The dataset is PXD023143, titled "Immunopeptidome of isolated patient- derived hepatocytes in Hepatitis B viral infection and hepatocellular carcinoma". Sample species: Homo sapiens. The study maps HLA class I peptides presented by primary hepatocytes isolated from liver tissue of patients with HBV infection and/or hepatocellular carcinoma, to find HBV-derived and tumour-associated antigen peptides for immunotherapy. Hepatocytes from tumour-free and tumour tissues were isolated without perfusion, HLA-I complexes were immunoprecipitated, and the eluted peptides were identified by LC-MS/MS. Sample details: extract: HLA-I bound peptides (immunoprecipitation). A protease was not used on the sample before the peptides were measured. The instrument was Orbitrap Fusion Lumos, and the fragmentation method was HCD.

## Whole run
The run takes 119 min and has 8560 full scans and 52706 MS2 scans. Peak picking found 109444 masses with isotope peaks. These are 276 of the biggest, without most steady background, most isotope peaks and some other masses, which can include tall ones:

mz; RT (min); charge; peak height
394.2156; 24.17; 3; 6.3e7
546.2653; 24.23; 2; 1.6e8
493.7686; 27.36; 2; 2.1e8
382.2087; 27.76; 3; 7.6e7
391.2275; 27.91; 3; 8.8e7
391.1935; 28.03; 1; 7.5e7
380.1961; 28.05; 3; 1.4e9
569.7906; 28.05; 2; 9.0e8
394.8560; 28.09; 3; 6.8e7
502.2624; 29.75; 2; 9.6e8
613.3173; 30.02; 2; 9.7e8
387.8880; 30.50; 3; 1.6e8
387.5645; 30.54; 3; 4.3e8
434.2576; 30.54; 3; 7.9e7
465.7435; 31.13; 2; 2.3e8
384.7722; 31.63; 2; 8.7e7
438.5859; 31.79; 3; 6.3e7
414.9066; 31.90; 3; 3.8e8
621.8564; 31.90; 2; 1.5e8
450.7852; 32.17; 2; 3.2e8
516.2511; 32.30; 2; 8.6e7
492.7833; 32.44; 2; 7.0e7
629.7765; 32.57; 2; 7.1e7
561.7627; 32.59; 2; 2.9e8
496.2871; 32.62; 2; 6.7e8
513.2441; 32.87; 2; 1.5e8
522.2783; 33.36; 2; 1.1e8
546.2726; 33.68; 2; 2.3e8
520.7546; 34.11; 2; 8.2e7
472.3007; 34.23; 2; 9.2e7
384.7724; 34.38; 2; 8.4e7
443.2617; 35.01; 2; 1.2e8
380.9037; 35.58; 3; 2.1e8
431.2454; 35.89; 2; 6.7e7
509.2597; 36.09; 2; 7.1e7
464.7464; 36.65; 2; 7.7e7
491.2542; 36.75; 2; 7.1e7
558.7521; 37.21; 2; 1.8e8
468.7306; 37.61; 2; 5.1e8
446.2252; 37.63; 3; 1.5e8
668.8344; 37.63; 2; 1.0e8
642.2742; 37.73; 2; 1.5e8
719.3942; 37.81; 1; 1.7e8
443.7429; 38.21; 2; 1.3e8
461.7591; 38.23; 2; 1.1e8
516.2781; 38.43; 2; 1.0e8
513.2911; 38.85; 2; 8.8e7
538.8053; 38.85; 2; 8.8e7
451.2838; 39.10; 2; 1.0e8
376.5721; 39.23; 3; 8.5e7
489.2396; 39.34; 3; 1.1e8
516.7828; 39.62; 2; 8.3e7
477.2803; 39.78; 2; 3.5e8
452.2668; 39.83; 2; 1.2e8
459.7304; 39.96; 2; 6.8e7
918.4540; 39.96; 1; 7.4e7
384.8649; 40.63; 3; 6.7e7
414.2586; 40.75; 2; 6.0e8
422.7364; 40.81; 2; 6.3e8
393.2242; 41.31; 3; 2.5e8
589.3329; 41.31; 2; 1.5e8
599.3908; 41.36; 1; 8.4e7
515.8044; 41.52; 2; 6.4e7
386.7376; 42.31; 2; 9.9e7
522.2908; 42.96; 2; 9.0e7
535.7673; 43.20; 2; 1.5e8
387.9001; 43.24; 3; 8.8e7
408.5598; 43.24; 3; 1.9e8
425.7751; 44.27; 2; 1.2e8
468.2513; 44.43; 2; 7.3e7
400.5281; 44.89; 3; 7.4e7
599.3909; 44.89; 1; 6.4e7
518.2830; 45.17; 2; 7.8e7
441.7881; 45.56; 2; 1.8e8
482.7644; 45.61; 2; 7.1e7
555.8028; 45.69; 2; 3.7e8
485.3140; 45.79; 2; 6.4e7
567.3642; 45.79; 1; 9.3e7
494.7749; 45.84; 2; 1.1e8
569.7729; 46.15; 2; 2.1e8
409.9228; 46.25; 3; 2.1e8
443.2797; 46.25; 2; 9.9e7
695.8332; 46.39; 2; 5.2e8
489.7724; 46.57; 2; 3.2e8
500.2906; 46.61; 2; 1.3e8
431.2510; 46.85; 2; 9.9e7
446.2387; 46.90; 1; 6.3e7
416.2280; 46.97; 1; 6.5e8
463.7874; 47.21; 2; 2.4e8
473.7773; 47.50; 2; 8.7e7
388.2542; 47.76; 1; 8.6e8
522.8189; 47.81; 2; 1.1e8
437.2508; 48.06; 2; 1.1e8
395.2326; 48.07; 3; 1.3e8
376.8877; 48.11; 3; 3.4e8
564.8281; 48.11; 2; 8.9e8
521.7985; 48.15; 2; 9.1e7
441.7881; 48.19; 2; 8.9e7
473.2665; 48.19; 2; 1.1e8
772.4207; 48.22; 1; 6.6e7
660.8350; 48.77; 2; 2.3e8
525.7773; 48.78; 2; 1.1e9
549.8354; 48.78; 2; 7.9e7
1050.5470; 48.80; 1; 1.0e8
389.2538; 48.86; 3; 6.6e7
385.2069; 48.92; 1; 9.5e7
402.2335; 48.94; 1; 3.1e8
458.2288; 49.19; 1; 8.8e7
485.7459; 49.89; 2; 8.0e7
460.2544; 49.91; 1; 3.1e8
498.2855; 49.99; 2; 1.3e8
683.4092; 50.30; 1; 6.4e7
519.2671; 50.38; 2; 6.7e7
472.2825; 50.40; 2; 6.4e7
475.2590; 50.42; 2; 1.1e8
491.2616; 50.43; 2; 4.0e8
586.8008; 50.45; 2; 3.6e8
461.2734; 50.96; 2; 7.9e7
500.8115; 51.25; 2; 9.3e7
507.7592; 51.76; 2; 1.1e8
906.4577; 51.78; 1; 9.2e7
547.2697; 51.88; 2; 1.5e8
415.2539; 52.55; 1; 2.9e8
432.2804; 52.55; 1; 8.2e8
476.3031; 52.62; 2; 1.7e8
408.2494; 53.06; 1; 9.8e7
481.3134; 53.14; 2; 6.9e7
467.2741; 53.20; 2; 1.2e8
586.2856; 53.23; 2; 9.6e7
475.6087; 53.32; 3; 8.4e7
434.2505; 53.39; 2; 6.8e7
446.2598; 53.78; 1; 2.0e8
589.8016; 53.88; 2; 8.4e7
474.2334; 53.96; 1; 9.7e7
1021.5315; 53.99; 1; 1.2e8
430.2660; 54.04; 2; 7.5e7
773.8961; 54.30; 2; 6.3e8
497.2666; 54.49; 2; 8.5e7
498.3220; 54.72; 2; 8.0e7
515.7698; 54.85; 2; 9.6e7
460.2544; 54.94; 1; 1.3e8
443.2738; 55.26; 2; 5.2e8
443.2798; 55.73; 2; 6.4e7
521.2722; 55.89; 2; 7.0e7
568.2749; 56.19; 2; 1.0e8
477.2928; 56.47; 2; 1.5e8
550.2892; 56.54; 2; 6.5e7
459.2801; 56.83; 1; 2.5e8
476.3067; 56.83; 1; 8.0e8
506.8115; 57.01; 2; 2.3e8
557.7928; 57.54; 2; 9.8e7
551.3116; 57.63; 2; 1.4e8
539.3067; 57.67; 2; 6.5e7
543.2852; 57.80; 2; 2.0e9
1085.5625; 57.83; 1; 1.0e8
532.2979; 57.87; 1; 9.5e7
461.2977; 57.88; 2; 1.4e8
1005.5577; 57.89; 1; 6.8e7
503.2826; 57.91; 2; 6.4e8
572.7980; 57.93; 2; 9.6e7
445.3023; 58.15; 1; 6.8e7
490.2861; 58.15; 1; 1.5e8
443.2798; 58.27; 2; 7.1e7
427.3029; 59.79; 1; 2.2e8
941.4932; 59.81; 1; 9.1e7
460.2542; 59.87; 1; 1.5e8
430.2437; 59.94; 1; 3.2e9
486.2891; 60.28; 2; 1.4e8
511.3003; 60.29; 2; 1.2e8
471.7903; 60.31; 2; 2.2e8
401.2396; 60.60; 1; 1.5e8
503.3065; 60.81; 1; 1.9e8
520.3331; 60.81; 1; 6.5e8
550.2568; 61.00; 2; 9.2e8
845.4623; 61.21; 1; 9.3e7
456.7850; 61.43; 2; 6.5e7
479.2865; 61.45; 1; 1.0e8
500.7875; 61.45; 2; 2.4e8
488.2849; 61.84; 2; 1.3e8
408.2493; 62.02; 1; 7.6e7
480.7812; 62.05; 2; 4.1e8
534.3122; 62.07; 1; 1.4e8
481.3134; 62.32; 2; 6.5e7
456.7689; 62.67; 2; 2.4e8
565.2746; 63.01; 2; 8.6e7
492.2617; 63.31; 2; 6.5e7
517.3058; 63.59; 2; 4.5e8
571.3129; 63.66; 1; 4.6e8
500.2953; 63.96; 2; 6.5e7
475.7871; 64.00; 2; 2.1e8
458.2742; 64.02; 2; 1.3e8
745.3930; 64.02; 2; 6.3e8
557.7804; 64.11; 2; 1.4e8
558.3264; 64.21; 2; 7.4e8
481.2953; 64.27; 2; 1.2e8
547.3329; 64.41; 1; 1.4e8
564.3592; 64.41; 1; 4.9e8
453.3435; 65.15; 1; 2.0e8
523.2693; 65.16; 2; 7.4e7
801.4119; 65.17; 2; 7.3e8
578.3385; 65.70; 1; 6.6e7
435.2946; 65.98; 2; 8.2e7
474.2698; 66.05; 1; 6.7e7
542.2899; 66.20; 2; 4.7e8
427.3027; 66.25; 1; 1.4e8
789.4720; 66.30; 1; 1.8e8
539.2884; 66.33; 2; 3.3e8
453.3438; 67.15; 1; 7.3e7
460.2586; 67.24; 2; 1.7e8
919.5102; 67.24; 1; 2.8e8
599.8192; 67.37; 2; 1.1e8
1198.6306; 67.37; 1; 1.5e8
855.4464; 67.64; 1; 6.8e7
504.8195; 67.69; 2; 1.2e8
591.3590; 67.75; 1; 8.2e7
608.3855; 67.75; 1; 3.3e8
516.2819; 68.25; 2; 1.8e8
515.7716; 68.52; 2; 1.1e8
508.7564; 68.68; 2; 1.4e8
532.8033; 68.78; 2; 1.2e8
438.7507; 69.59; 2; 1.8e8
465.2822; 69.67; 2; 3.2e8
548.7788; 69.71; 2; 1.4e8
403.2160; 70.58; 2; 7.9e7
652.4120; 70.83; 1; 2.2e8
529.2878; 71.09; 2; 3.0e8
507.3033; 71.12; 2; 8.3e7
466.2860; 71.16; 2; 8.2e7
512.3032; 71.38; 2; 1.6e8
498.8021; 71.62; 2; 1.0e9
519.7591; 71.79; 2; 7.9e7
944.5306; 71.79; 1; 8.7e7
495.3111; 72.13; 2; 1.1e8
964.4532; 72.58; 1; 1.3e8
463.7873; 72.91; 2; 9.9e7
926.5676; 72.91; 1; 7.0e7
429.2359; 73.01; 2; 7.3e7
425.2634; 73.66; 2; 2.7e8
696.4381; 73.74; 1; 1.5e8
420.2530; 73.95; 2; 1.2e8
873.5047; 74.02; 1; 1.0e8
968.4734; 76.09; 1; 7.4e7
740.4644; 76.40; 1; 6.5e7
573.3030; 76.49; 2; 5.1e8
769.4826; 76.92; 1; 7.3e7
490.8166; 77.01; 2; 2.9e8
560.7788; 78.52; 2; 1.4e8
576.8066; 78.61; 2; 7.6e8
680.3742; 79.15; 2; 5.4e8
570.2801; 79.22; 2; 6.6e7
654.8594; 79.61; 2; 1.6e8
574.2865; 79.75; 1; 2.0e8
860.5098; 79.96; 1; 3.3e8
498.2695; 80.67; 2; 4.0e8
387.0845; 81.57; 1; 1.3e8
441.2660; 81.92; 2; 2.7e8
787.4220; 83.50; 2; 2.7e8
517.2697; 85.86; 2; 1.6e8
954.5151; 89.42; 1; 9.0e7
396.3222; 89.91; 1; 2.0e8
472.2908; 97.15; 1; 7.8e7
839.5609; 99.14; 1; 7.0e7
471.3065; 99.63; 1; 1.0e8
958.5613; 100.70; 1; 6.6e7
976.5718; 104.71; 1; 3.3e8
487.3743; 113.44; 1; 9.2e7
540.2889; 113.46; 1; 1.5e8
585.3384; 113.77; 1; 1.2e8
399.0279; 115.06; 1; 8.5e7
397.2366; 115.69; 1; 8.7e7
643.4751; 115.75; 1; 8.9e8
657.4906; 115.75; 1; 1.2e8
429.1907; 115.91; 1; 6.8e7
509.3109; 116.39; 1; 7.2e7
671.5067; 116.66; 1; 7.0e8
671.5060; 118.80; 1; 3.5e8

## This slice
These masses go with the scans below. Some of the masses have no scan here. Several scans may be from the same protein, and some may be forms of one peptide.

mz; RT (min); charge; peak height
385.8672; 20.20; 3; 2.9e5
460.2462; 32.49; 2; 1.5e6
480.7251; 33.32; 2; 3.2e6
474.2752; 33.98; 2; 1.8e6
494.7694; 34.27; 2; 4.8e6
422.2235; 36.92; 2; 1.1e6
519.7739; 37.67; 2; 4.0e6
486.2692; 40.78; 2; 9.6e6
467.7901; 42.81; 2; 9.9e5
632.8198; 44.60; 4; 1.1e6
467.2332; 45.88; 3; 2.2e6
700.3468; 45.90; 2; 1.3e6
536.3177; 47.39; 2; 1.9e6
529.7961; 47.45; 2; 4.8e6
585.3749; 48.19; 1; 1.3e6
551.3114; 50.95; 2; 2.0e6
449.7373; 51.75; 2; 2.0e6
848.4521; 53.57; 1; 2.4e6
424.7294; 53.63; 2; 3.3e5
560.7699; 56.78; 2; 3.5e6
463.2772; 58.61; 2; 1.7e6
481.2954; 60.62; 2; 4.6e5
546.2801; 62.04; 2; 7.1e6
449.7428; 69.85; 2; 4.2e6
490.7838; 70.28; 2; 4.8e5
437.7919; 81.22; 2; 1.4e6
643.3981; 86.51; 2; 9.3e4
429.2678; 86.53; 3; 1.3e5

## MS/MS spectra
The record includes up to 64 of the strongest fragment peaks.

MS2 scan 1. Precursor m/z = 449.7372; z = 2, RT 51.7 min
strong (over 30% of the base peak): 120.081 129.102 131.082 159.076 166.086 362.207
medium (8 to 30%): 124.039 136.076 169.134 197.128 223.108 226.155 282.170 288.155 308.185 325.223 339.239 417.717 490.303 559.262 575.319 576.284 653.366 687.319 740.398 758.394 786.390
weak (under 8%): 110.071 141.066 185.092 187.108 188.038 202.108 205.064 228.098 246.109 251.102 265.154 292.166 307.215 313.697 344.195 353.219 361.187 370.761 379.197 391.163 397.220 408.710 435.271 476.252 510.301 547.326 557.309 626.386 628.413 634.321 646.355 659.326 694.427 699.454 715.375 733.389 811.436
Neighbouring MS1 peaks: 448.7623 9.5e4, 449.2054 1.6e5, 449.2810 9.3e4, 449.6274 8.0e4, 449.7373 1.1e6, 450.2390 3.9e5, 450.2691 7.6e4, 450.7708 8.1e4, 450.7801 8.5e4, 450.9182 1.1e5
Matches:
* SASYKPVF, 99%
Protein: Staphylococcal nuclease domain-containing protein 1 (SND1, Q7KZF4)
Ion assignments: Imm-F 120.081 | a2 131.082 | Imm-Y 136.076 | b2-H2O 141.066 | b2 159.076 | y1 166.086 | PV-CO internal 169.134 | PV internal 197.128 | SY-CO internal 223.108 | KP internal 226.155 | b3-H2O 228.098 | b3 246.109 | SY internal 251.102 | y2 265.154 | YK internal 292.166 | KPV internal 325.223 | y3-H2O 344.195 | SYK-H2O internal 361.187 | y3 362.207 | SYK internal 379.197 | b4-H2O 391.163 | y7-H2O²⁺ 397.220 | SYKP internal 476.252 | y4 490.303 | b6 634.321 | y5 653.366 | b7-H2O 715.375 | b7 733.389 | y6 740.398 | y7 811.436

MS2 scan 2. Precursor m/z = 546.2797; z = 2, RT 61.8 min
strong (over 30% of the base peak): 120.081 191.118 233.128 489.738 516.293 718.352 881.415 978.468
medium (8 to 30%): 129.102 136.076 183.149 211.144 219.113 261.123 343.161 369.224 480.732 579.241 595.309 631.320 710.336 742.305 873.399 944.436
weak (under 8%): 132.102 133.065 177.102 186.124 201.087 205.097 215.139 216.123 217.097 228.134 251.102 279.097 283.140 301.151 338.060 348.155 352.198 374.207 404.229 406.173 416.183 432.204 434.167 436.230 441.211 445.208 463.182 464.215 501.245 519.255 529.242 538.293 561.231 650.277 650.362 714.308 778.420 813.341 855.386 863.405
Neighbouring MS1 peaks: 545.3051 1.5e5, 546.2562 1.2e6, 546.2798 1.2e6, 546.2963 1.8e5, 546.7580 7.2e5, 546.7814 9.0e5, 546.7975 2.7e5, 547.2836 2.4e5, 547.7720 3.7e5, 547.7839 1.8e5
Matches:
* LPYSDFPRP, 99%
Protein: Large ribosomal subunit protein uL4m (MRPL4, Q9BYD3)
Ion assignments: Imm-F 120.081 | Imm-Y 136.076 | a2 183.149 | b2 211.144 | PY-CO internal 233.128 | YS internal 251.102 | PY internal 261.123 | PYS internal 348.155 | y3-NH3 352.198 | y3 369.224 | b3 374.207 | y7-H2O²⁺ 432.204 | y7²⁺ 441.211 | PYSD internal 463.182 | y8-H2O²⁺ 480.732 | y8²⁺ 489.738 | y4 516.293 | y5 631.320 | y6 718.352 | y7-H2O 863.405 | y7 881.415 | y8 978.468

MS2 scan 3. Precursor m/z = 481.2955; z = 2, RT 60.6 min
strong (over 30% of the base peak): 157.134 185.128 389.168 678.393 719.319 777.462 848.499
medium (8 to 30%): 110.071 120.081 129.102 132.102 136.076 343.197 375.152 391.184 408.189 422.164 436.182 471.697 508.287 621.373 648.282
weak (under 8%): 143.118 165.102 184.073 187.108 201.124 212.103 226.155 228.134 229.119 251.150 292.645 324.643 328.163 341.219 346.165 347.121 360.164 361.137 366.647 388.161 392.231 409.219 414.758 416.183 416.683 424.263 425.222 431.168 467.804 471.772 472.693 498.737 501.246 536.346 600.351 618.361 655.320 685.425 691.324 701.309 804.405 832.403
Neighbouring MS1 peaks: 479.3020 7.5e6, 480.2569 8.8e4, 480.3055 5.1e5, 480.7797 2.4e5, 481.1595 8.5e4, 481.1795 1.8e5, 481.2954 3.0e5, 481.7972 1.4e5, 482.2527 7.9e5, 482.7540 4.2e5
Matches:
* IAVGLVRAY, 99%
Protein: Very-long-chain (3R)-3-hydroxyacyl-CoA dehydratase 2 (HACD2, Q6Y1H2)
Ion assignments: Imm-Y 136.076 | a2 157.134 | b2 185.128 | AVG internal 228.134 | b4 341.219 | y3 409.219 | y4 508.287 | y5 621.373 | y6 678.393 | y7 777.462 | y8 848.499

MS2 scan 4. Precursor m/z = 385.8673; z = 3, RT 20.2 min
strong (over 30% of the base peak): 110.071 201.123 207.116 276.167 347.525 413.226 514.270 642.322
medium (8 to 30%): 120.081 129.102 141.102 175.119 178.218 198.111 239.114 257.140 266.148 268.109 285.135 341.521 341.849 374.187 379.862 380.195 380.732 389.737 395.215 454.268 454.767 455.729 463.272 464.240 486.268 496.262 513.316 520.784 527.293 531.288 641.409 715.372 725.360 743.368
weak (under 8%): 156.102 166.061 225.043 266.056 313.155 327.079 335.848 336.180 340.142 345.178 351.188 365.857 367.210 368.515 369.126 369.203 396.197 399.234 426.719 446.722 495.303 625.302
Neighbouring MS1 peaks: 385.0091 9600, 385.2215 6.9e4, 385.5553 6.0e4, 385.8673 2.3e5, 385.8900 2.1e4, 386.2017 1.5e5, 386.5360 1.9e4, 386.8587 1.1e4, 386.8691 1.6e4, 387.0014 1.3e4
Matches:
* DLREQTHTR, 99%
Protein: Septin-6 (SEPTIN6, Q14141) (or a close relative)
Ion assignments: Imm-H 110.071 | y1 175.119 | y3-H2O²⁺ 198.111 | a2 201.123 | y3²⁺ 207.116 | TH internal 239.114 | y2 276.167 | b5-NH3²⁺ 313.155 | y8³⁺ 347.525 | b3-H2O 367.210 | precursor-H2O³⁺ 379.862 | precursor-NH3³⁺ 380.195 | y3-H2O 395.215 | y3-NH3 396.197 | LRE internal 399.234 | y3 413.226 | y7-NH3²⁺ 455.729 | y7²⁺ 464.240 | y4-H2O 496.262 | y8²⁺ 520.784 | LREQ internal 527.293 | b5 642.322 | a6 715.372 | b6-H2O 725.360 | b6 743.368

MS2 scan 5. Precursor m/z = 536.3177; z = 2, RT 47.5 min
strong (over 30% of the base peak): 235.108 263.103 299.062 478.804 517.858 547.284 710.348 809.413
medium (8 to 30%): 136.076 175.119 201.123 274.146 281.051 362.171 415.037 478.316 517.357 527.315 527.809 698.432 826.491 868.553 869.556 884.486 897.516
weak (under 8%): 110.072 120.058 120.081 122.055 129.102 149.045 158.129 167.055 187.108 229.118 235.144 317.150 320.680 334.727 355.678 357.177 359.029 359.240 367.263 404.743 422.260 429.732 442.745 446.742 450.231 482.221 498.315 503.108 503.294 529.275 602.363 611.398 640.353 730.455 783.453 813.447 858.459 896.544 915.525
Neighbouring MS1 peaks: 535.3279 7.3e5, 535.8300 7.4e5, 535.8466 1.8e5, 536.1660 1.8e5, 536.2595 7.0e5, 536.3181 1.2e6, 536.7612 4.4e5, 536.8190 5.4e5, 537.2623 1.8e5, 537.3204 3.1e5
Matches:
* DLQSIRALR, 99%
Protein: Carbonyl reductase [NADPH] 1 (CBR1, P16152) (or a close relative)
Ion assignments: y1 175.119 | a2 201.123 | b2 229.118 | b3 357.177 | y3 359.240 | y7²⁺ 422.260 | y8²⁺ 478.804 | y4-NH3 498.315 | precursor-H2O²⁺ 527.315 | precursor-NH3²⁺ 527.809 | y5-NH3 611.398 | y6-NH3 698.432 | y7-NH3 826.491 | b8 897.516
Likely also present: DFVYPSSTR (2+), giving b2 263.103 | b3 362.171 | y4 450.231 | y5 547.284 | y6 710.348 | y7 809.413

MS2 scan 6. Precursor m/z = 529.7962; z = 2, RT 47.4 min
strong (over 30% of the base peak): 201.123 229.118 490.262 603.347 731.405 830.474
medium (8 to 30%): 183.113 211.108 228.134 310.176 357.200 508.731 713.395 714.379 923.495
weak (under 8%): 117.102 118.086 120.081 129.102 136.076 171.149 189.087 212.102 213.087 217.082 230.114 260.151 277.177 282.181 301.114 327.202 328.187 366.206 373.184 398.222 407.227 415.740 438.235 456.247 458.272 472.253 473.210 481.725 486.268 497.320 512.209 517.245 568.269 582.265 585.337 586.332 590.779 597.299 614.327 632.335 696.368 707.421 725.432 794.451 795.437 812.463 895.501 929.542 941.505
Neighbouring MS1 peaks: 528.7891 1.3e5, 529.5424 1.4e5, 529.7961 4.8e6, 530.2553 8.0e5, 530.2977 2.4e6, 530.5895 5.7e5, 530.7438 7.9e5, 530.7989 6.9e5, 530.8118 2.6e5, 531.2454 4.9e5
Matches:
* EVVQIRSEV, 99%
Protein: Ankycorbin (RAI14, Q9P0K7)
Ion assignments: y1 118.086 | SE-CO internal 189.087 | a2 201.123 | b2-H2O 211.108 | SE internal 217.082 | VQ internal 228.134 | b2 229.118 | b3-H2O 310.176 | VVQ internal 327.202 | b3 328.187 | y6-H2O²⁺ 357.200 | y6²⁺ 366.206 | RSE internal 373.184 | b7-NH3²⁺ 398.222 | y7-NH3²⁺ 407.227 | y7²⁺ 415.740 | b4-H2O 438.235 | b4 456.247 | y4-H2O 472.253 | IRSE internal 486.268 | y4 490.262 | VQIR internal 497.320 | y5-H2O 585.337 | y5 603.347 | b6-H2O 707.421 | y6-H2O 713.395 | y6-NH3 714.379 | b6 725.432 | y6 731.405 | b7-H2O 794.451 | b7-NH3 795.437 | b7 812.463 | y7 830.474 | b8-H2O 923.495 | y8 929.542 | b8 941.505

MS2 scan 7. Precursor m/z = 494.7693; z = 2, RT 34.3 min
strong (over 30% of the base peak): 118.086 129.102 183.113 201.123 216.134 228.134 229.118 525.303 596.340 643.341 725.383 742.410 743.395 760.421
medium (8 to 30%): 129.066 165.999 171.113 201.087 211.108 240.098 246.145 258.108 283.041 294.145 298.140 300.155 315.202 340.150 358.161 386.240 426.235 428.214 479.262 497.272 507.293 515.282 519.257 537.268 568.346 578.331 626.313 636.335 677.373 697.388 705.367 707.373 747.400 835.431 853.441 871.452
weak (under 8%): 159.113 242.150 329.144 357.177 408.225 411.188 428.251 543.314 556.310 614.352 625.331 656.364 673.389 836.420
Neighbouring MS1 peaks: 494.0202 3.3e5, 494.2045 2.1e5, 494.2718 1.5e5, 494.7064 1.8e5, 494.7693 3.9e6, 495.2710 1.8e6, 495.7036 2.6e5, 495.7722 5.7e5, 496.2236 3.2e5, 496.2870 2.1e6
Matches:
* EVSKVAEQV, 99%
Protein: Retinoid-inducible serine carboxypeptidase (SCPEP1, Q9HB40)
Ion assignments: y1 118.086 | VA internal 171.113 | AE internal 201.087 | a2 201.123 | b2-H2O 211.108 | SK internal 216.134 | y2-H2O 228.134 | b2 229.118 | EQ-H2O internal 240.098 | y2 246.145 | EQ internal 258.108 | b3-H2O 298.140 | VAE internal 300.155 | VSK internal 315.202 | AEQ internal 329.144 | y3-H2O 357.177 | y3-NH3 358.161 | SKVA internal 386.240 | b4-H2O 426.235 | y4-H2O 428.214 | KVAE internal 428.251 | b5-H2O 525.303 | b5 543.314 | b6-H2O 596.340 | b6 614.352 | y6-NH3 656.364 | y6 673.389 | b7-H2O 725.383 | y7-H2O 742.410 | b7 743.395 | y7 760.421 | b8-H2O 853.441 | b8 871.452

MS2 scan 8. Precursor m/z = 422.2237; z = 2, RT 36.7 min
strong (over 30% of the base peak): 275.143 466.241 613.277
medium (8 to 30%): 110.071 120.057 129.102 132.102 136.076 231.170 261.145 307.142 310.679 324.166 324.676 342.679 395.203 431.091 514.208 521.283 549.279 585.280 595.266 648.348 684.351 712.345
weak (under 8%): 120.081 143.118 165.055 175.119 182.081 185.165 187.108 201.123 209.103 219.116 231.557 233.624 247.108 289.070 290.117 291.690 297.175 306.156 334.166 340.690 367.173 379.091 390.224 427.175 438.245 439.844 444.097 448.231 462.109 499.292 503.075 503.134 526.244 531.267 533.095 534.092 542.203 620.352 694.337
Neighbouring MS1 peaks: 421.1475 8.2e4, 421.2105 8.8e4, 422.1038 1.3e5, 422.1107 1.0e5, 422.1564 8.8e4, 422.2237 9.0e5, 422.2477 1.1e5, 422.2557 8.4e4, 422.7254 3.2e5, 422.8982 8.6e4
Matches:
* VSHAAM(ox)VI, 99%
Protein: Unconventional myosin-X (MYO10, Q9HD67)
Ion assignments: Imm-H 110.071 | y1 132.102 | b2 187.108 | y2 231.170 | b5²⁺ 233.624 | AAM(ox) internal 290.117 | b3-H2O 306.156 | b6²⁺ 307.142 | b3 324.166 | SHAA internal 367.173 | precursor-CH4SO²⁺ 390.224 | b4 395.203 | HAAM(ox) internal 427.175 | a5 438.245 | b5-H2O 448.231 | b5 466.241 | b6-CH4SO 549.279 | a6 585.280 | b6-H2O 595.266 | b6 613.277 | b7-CH4SO 648.348 | a7 684.351 | b7-H2O 694.337 | b7 712.345

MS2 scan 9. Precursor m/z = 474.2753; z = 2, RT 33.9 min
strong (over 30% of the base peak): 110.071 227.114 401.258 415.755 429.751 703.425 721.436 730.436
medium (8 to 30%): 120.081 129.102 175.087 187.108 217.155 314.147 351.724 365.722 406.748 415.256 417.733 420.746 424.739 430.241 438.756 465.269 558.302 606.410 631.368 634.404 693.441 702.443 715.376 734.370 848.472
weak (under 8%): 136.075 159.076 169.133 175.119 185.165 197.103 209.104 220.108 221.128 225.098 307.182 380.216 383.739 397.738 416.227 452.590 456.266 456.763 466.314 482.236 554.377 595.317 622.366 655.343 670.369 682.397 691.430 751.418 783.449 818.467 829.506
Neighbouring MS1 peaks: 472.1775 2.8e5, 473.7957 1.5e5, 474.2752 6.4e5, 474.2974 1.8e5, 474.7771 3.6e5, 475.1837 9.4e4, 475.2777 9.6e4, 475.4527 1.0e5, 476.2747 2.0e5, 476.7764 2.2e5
Matches:
* VPRLPASHA, 99%
Protein: Xaa-Pro dipeptidase (PEPD, P12955)
Ion assignments: Imm-H 110.071 | AS internal 159.076 | a2 169.133 | SH-CO internal 197.103 | y2-H2O 209.104 | SH internal 225.098 | y2 227.114 | y3 314.147 | y8-NH3²⁺ 416.227 | b8-H2O²⁺ 420.746 | y8²⁺ 424.739 | b8²⁺ 429.751 | precursor-H2O²⁺ 465.269 | b4 466.314 | y5 482.236 | y6 595.317 | a6 606.410 | PRLPAS internal 622.366 | b6 634.404 | a7 693.441 | b7-H2O 703.425 | b7 721.436 | y7 751.418 | y8 848.472

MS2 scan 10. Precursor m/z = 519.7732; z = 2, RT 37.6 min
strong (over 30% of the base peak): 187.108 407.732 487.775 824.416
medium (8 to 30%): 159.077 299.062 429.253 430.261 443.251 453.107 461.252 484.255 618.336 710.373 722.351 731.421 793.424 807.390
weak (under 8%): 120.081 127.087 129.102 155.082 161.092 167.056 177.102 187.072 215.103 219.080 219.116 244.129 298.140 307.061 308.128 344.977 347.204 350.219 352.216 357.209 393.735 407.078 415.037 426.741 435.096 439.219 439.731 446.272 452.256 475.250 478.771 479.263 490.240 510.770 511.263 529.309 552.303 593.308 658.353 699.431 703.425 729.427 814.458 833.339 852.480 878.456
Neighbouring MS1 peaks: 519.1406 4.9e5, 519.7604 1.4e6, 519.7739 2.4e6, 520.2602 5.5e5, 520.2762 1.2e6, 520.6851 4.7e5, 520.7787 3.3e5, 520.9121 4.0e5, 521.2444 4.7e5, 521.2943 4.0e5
Matches:
* DAFRKIM(ox)AA, 99%
Protein: Transcriptional adapter 3 (TADA3, O75528)
Ion assignments: Imm-F 120.081 | a2 159.077 | y2 161.092 | b2 187.072 | y3-CH4SO 244.129 | y3 308.128 | b6-H2O²⁺ 357.209 | y7²⁺ 426.741 | b7²⁺ 439.731 | b8²⁺ 475.250 | precursor-CH4SO²⁺ 487.775 | b4 490.240 | precursor-H2O²⁺ 510.770 | precursor-NH3²⁺ 511.263 | b5 618.336 | a6 703.425 | b6 731.421 | b7-CH4SO 814.458 | y7 852.480 | b7 878.456

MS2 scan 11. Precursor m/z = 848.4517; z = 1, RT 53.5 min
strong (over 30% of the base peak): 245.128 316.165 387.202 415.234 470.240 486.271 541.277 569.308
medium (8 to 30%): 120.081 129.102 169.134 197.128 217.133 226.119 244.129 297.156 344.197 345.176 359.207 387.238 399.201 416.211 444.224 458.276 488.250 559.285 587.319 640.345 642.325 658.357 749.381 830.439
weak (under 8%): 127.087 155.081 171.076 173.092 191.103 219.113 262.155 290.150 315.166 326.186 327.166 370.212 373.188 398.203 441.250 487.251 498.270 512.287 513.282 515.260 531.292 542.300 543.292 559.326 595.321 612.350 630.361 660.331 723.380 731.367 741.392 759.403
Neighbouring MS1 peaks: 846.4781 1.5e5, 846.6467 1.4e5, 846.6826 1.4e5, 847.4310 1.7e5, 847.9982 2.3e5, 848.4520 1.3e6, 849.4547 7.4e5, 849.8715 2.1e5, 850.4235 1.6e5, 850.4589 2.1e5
Matches:
* VPFAATATA, 99%
Protein: Muscleblind-like protein 1 (MBNL1, Q9NR56)
Ion assignments: Imm-F 120.081 | a2 169.134 | y2-H2O 173.092 | y2 191.103 | b2 197.128 | y3-H2O 244.129 | FAA internal 290.150 | AATA internal 315.166 | PFA internal 316.165 | b3 344.197 | y4-H2O 345.176 | PFAA internal 387.202 | a4 387.238 | b4 415.234 | y5-H2O 416.211 | a5 458.276 | b5 486.271 | y6-H2O 487.251 | PFAAT internal 488.250 | PFAATA internal 559.285 | a6 559.326 | b6-H2O 569.308 | b6 587.319 | a7 630.361 | b7-H2O 640.345 | b7 658.357 | y8-H2O 731.367 | b8-H2O 741.392 | y8 749.381 | b8 759.403 | precursor-H2O 830.439

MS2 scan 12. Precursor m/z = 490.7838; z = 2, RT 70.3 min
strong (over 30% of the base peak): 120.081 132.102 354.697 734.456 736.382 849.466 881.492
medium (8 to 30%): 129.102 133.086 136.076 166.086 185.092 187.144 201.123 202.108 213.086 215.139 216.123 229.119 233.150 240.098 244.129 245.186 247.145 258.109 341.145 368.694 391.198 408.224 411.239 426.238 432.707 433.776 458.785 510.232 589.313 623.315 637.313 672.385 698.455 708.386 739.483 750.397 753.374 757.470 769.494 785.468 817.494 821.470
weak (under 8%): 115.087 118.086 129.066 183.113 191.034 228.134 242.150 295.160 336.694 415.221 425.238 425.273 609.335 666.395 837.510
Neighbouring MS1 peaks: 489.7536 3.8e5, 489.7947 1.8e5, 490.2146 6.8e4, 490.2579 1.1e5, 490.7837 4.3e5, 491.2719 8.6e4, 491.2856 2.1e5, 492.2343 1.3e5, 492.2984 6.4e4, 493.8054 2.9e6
Matches:
* VM(ox)SRVFLI, 85%
* something unlisted, 15%
Protein: Very-long-chain (3R)-3-hydroxyacyl-CoA dehydratase 2 (HACD2, Q6Y1H2)
Ion assignments: Imm-F 120.081 | y1 132.102 | b2-CH4SO 183.113 | y2 245.186 | b5²⁺ 295.160 | b6²⁺ 368.694 | b7²⁺ 425.238 | precursor-CH4SO²⁺ 458.785 | b5 589.313 | b6-CH4SO 672.385 | a6 708.386 | y6 734.456 | b6 736.382 | b7-CH4SO 785.468 | y7-CH4SO 817.494 | a7 821.470 | b7 849.466 | y7 881.492

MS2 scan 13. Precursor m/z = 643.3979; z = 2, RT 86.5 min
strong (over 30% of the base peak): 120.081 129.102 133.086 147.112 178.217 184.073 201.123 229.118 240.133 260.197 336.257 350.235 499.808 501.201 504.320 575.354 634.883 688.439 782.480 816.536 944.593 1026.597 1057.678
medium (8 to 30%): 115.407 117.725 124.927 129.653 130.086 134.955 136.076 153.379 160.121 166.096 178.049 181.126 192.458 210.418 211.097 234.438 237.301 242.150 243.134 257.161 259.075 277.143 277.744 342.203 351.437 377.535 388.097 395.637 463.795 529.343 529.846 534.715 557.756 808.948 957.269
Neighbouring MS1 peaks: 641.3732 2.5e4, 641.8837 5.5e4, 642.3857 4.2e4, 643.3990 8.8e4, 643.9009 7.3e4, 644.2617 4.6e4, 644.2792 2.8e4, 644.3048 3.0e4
Matches:
* DILQKLAPFLK, 99%
Protein: FYVE, RhoGEF and PH domain-containing protein 1 (FGD1, P98174) (or a close relative)
Ion assignments: Imm-F 120.081 | y1-H2O 129.102 | y1-NH3 130.086 | y1 147.112 | a2 201.123 | b2 229.118 | LQ internal 242.150 | QK internal 257.161 | y2 260.197 | b3 342.203 | y4 504.320 | y9²⁺ 529.343 | y9²⁺ iso1 529.846 | y5 575.354 | precursor-NH3²⁺ 634.883 | y6 688.439 | b7 782.480 | y7 816.536 | y8 944.593 | b9 1026.597 | y9 1057.678

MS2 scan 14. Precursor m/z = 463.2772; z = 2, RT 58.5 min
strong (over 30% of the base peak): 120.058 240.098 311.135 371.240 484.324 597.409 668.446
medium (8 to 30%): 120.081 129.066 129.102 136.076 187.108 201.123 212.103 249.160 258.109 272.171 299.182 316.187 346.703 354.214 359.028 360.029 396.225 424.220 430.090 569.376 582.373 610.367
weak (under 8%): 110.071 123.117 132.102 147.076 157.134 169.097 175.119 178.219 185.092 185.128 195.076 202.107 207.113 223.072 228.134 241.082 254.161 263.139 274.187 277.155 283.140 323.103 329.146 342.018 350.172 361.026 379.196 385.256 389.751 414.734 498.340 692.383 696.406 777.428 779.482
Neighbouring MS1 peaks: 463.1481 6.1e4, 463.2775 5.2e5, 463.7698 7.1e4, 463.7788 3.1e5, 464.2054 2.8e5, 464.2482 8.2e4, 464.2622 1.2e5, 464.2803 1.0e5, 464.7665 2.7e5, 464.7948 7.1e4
Matches:
* EQALLPRV, 99%
Protein: Anion exchange protein 2 (SLC4A2, P04920)
Ion assignments: AL-CO internal 157.134 | AL internal 185.128 | b2-H2O 240.098 | b2-NH3 241.082 | PR internal 254.161 | b2 258.109 | y2 274.187 | b3-H2O 311.135 | b3 329.146 | y3-NH3 354.214 | y3 371.240 | b7-NH3²⁺ 396.225 | b4-H2O 424.220 | y4 484.324 | y5 597.409 | y6 668.446 | y7-NH3 779.482

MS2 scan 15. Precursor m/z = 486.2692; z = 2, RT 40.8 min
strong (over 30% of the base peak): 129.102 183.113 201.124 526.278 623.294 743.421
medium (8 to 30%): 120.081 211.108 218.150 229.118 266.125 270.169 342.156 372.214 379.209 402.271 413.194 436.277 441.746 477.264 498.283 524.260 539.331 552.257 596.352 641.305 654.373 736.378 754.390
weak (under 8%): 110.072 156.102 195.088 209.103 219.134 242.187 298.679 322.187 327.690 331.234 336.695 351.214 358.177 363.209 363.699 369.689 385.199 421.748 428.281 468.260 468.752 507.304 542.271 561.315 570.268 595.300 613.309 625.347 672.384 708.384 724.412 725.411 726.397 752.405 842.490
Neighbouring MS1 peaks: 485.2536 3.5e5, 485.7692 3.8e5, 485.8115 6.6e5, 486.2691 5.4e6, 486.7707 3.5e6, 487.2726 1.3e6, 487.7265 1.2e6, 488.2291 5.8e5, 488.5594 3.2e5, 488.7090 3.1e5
Matches:
* EVFGHAIKA, 99%
Protein: Arginine--tRNA ligase, cytoplasmic (RARS1, P54136)
Ion assignments: Imm-H 110.072 | Imm-F 120.081 | GH internal 195.088 | a2 201.124 | HA internal 209.103 | b2-H2O 211.108 | y2 218.150 | b2 229.118 | IK internal 242.187 | GHA internal 266.125 | y5²⁺ 270.169 | y6²⁺ 298.679 | HAI internal 322.187 | y3 331.234 | FGH internal 342.156 | b3-H2O 358.177 | y7-NH3²⁺ 363.699 | y7²⁺ 372.214 | GHAI internal 379.209 | y4 402.271 | FGHA internal 413.194 | y8²⁺ 421.748 | b8²⁺ 441.746 | precursor-H2O²⁺ 477.264 | y5 539.331 | a5 542.271 | b5-H2O 552.257 | b5 570.268 | y6 596.352 | a6 613.309 | b6-H2O 623.294 | b6 641.305 | y7-NH3 726.397 | b7-H2O 736.378 | y7 743.421 | b7 754.390 | y8 842.490

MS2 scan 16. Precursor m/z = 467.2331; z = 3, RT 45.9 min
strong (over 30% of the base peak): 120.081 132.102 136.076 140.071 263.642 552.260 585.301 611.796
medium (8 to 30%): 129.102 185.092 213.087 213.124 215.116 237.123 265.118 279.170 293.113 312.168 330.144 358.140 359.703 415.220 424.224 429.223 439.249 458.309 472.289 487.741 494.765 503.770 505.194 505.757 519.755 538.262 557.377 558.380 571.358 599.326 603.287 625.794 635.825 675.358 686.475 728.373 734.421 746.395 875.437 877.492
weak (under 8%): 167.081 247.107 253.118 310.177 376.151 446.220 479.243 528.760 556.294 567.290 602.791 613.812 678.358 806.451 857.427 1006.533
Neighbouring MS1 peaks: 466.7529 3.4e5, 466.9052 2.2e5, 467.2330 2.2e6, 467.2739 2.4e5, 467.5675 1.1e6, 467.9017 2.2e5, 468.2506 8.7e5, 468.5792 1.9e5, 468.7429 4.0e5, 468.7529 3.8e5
Matches:
* ETYEAKRNEFL, 99%
Protein: Septin-6 (SEPTIN6, Q14141) (or a close relative)
Ion assignments: Imm-F 120.081 | y1 132.102 | Imm-Y 136.076 | b2-H2O 213.087 | TY-CO internal 237.123 | TY-H2O internal 247.107 | TY internal 265.118 | y2 279.170 | YE internal 293.113 | b3-H2O 376.151 | y7²⁺ 439.249 | b8-H2O²⁺ 487.741 | y8-H2O²⁺ 494.765 | y8²⁺ 503.770 | b4-H2O 505.194 | b9-H2O²⁺ 552.260 | y9²⁺ 585.301 | b10-H2O²⁺ 625.794 | y10²⁺ 635.825 | y5 678.358 | y6 806.451 | y7 877.492 | y8 1006.533

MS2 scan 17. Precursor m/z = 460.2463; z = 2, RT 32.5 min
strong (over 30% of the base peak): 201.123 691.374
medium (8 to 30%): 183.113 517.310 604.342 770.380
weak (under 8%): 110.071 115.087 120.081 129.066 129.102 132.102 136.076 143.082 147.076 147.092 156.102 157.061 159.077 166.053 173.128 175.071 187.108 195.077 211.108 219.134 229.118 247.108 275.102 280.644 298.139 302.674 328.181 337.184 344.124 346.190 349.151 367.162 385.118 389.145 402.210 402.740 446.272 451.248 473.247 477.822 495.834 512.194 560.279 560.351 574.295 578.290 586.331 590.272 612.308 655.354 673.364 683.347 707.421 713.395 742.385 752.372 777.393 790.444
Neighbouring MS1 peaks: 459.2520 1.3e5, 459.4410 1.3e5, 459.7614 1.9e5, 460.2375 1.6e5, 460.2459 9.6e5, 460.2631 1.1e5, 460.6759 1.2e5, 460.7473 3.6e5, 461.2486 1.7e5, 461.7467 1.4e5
Matches:
* EVSSARASI, 99%
Protein: Unconventional myosin-X (MYO10, Q9HD67)
Ion assignments: y1 132.102 | SS-CO internal 147.076 | SS-H2O internal 157.061 | SA internal 159.077 | SS internal 175.071 | VS internal 187.108 | a2 201.123 | b2-H2O 211.108 | y2 219.134 | b2 229.118 | b3-H2O 298.139 | y6²⁺ 302.674 | y7-H2O²⁺ 337.184 | y7²⁺ 346.190 | SSAR internal 402.210 | y4 446.272 | y5 517.310 | y6-H2O 586.331 | y6 604.342 | b6-H2O 612.308 | y7-H2O 673.364 | b7-H2O 683.347 | y7 691.374 | b8-H2O 770.380 | y8 790.444

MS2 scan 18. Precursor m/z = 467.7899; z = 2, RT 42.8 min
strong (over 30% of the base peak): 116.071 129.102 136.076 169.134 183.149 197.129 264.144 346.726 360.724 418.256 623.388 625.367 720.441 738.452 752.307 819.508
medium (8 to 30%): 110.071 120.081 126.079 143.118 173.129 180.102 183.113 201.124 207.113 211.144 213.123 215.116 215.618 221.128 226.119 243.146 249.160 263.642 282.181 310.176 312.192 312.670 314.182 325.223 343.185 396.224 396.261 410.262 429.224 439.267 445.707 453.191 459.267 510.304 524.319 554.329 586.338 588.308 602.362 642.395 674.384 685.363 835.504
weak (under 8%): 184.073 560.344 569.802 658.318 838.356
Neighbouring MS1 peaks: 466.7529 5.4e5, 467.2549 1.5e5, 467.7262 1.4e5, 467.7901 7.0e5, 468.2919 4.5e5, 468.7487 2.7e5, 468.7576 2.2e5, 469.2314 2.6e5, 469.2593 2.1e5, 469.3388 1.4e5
Matches:
* VPLANKPVP, 99%
Protein: YLP motif-containing protein 1 (YLPM1, P49750)
Ion assignments: y1 116.071 | a2 169.134 | PL-CO internal 183.149 | b2 197.129 | PL internal 211.144 | NK internal 243.146 | PLA internal 282.181 | y3 312.192 | ANK internal 314.182 | KPV internal 325.223 | b7²⁺ 360.724 | PLAN internal 396.224 | b8²⁺ 410.262 | y8²⁺ 418.256 | NKPV internal 439.267 | PLANK internal 524.319 | y5 554.329 | b6 623.388 | y6 625.367 | b7 720.441 | y7 738.452 | b8 819.508 | y8 835.504

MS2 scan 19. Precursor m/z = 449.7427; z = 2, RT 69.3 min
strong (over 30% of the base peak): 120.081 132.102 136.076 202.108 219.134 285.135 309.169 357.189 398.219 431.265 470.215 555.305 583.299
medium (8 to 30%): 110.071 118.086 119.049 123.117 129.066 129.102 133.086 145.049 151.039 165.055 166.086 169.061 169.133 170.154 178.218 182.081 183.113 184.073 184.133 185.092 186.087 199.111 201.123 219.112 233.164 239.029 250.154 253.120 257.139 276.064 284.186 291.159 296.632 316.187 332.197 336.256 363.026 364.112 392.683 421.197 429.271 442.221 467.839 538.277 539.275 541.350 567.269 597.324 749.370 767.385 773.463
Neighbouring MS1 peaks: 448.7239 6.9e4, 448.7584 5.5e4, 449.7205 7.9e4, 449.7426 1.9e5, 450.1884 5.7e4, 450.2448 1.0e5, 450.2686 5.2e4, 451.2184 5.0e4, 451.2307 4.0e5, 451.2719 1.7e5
Matches:
* GQFHIPSI, 99%
Protein: Leukocyte immunoglobulin-like receptor subfamily B member 2 (LILRB2, Q8N423)
Ion assignments: Imm-H 110.071 | Imm-F 120.081 | y1 132.102 | b2-NH3 169.061 | b2 186.087 | y2-H2O 201.123 | y2 219.134 | y3 316.187 | FHI internal 398.219 | y4 429.271 | a4 442.221 | b4 470.215 | a5 555.305 | b5 583.299 | b7-H2O 749.370 | b7 767.385

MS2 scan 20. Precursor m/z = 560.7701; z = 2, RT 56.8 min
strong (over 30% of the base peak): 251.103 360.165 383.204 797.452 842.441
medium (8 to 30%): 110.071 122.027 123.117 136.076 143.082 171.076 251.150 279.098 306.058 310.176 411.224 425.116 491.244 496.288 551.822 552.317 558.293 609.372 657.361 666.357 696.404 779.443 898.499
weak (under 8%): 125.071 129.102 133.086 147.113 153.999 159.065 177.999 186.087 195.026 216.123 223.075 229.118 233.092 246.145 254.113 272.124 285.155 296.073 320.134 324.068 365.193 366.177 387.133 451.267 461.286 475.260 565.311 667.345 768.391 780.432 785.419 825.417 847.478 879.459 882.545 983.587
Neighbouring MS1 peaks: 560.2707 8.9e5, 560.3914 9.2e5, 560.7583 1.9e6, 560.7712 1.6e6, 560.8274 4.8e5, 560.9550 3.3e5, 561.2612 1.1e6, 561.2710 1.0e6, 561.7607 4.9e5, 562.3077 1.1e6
Matches:
* DYGQVFTYK, 99%
Protein: Unconventional myosin-X (MYO10, Q9HD67)
Ion assignments: y1-H2O 129.102 | Imm-Y 136.076 | y1 147.113 | a2 251.103 | b2 279.098 | GQV internal 285.155 | y2 310.176 | y3 411.224 | y4 558.293 | y5 657.361 | y6-NH3 768.391 | y6 785.419 | y7-NH3 825.417 | y7 842.441

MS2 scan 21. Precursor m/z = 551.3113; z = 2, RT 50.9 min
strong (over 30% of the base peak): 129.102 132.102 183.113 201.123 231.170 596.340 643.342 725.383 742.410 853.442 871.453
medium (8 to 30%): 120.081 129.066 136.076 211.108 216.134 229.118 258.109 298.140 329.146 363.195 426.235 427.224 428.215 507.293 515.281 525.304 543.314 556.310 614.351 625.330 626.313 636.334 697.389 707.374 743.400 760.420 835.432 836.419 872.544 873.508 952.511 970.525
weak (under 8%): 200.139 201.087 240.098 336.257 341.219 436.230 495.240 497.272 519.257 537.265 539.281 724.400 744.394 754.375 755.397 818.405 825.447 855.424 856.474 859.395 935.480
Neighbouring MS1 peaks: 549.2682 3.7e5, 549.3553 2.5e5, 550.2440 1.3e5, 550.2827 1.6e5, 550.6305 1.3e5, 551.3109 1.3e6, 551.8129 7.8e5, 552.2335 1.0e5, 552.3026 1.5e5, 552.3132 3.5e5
Against scan 7, the neutral mass is about 113.08 Da heavier. The peaks in common include scan 7's b2, b5, b6, b7 and b8. Moved by the same mass: that scan's y1 to 231.170 (y2 here), y7 to 873.508 (y8 here).
Matches:
* EVSKVAEQVL, 98%
Protein: Retinoid-inducible serine carboxypeptidase (SCPEP1, Q9HB40)
Ion assignments: y1 132.102 | AE internal 201.087 | a2 201.123 | b2-H2O 211.108 | SK internal 216.134 | b2 229.118 | y2 231.170 | EQ-H2O internal 240.098 | EQ internal 258.109 | b3-H2O 298.140 | AEQ internal 329.146 | y3-H2O 341.219 | b7-H2O²⁺ 363.195 | b4-H2O 426.235 | b4-NH3 427.224 | VAEQ internal 428.215 | b8²⁺ 436.230 | b5-H2O 525.304 | b5 543.314 | b6-H2O 596.340 | b6 614.351 | b7-H2O 725.383 | b7 743.400 | b8-H2O 853.442 | y8-NH3 856.474 | b8 871.453 | y8 873.508 | b9-H2O 952.511 | b9 970.525

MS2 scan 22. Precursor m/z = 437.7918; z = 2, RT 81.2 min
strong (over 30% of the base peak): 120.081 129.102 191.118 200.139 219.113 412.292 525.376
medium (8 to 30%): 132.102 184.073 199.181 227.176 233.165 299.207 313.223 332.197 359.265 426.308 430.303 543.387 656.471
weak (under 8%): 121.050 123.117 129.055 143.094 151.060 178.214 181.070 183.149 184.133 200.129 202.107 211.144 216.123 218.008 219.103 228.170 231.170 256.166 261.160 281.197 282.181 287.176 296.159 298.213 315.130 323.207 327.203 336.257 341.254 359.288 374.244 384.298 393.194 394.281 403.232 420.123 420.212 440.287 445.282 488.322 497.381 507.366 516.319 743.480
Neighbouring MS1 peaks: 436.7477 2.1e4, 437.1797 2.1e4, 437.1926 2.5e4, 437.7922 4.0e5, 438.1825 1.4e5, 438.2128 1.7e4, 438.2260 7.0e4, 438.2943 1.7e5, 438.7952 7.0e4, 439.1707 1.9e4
Matches:
* AFLLAKVI, 99%
Protein: STARD3 N-terminal-like protein (STARD3NL, O95772)
Ion assignments: Imm-F 120.081 | y1 132.102 | a2 191.118 | LL-CO internal 199.181 | AK internal 200.139 | b2 219.113 | LL internal 227.176 | KV internal 228.170 | y2 231.170 | FL-CO internal 233.165 | FL internal 261.160 | LLA internal 298.213 | AKV internal 299.207 | LAK internal 313.223 | b3 332.197 | y3-H2O 341.254 | y3 359.265 | FLL internal 374.244 | y4-H2O 412.292 | LLAK internal 426.308 | y4 430.303 | b4 445.282 | a5 488.322 | b5 516.319 | y5 543.387 | y6 656.471 | b7 743.480

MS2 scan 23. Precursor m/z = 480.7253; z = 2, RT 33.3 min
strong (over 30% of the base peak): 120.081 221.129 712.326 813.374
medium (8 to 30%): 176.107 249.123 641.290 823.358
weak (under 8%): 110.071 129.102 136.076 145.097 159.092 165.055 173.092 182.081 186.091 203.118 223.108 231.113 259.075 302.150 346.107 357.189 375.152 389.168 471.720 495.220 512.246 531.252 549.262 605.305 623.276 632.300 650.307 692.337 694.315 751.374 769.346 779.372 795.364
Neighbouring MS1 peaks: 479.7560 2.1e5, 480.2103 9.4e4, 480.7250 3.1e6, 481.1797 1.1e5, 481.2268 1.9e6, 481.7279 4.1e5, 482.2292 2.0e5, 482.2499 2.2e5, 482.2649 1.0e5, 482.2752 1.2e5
Matches:
* FTAERSSY, 99%
Protein: Staphylococcal nuclease domain-containing protein 1 (SND1, Q7KZF4)
Ion assignments: Imm-F 120.081 | Imm-Y 136.076 | TA-CO internal 145.097 | TA internal 173.092 | y1 182.081 | a2 221.129 | b2-H2O 231.113 | b2 249.123 | b3-H2O 302.150 | AER internal 357.189 | precursor-H2O²⁺ 471.720 | y4-NH3 495.220 | y4 512.246 | b5 605.305 | y5-H2O 623.276 | y5 641.290 | b6 692.337 | y6-H2O 694.315 | y6 712.326 | a7 751.374 | b7 779.372 | y7-H2O 795.364 | y7 813.374

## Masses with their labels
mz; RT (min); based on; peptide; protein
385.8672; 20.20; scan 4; DLREQTHTR; SEPTIN6 (or a close relative)
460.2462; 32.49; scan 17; EVSSARASI; MYO10
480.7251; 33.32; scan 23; FTAERSSY; SND1
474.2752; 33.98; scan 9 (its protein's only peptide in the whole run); VPRLPASHA; PEPD (rests on one peptide)
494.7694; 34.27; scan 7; EVSKVAEQV; SCPEP1
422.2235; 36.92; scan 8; VSHAAM(ox)VI; MYO10
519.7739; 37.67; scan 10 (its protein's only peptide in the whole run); DAFRKIM(ox)AA; TADA3 (rests on one peptide)
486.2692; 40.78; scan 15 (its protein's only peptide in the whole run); EVFGHAIKA; RARS1 (rests on one peptide)
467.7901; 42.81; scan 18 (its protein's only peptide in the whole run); VPLANKPVP; YLPM1 (rests on one peptide)
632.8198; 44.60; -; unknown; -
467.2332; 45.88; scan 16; ETYEAKRNEFL; SEPTIN6 (or a close relative)
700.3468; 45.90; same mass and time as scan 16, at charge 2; ETYEAKRNEFL; SEPTIN6 (or a close relative)
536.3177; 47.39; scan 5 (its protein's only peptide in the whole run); DLQSIRALR; CBR1 (or a close relative) (rests on one peptide)
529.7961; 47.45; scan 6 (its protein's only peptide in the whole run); EVVQIRSEV; RAI14 (rests on one peptide)
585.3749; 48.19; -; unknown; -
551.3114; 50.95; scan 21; EVSKVAEQVL; SCPEP1
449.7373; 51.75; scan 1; SASYKPVF; SND1
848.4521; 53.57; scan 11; VPFAATATA; MBNL1
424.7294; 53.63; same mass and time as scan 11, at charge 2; VPFAATATA; MBNL1
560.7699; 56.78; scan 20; DYGQVFTYK; MYO10
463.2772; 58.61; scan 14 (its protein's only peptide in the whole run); EQALLPRV; SLC4A2 (rests on one peptide)
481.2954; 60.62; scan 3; IAVGLVRAY; HACD2
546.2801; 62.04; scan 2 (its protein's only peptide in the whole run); LPYSDFPRP; MRPL4 (rests on one peptide)
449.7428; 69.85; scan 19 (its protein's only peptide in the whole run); GQFHIPSI; LILRB2 (rests on one peptide)
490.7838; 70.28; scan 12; VM(ox)SRVFLI; HACD2
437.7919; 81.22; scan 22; AFLLAKVI; STARD3NL
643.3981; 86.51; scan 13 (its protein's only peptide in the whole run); DILQKLAPFLK; FGD1 (or a close relative) (rests on one peptide)
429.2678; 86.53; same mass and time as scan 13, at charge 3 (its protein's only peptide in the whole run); DILQKLAPFLK; FGD1 (or a close relative) (rests on one peptide)

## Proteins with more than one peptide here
- Scans 1 and 23: 2 peptides of Staphylococcal nuclease domain-containing protein 1 (SND1, Q7KZF4). These scans cover residues 632-639 and 679-686 of its 910 residues.
- Scans 3 and 12: 2 peptides of Very-long-chain (3R)-3-hydroxyacyl-CoA dehydratase 2 (HACD2, Q6Y1H2). These scans cover residues 56-64 and 111-118 of its 254 residues.
- Scans 4 and 16: 2 peptides of Septin-6 (SEPTIN6, Q14141). These scans cover residues 285-293 and 322-332 of its 434 residues. Each could also come from a close relative.
- Scans 7 and 21: 2 peptides of Retinoid-inducible serine carboxypeptidase (SCPEP1, Q9HB40). These scans cover residues 229-238 of its 452 residues.
- Scans 8, 17 and 20: 3 peptides of Unconventional myosin-X (MYO10, Q9HD67). These scans cover residues 37-45, 742-749 and 1916-1924 of its 2058 residues.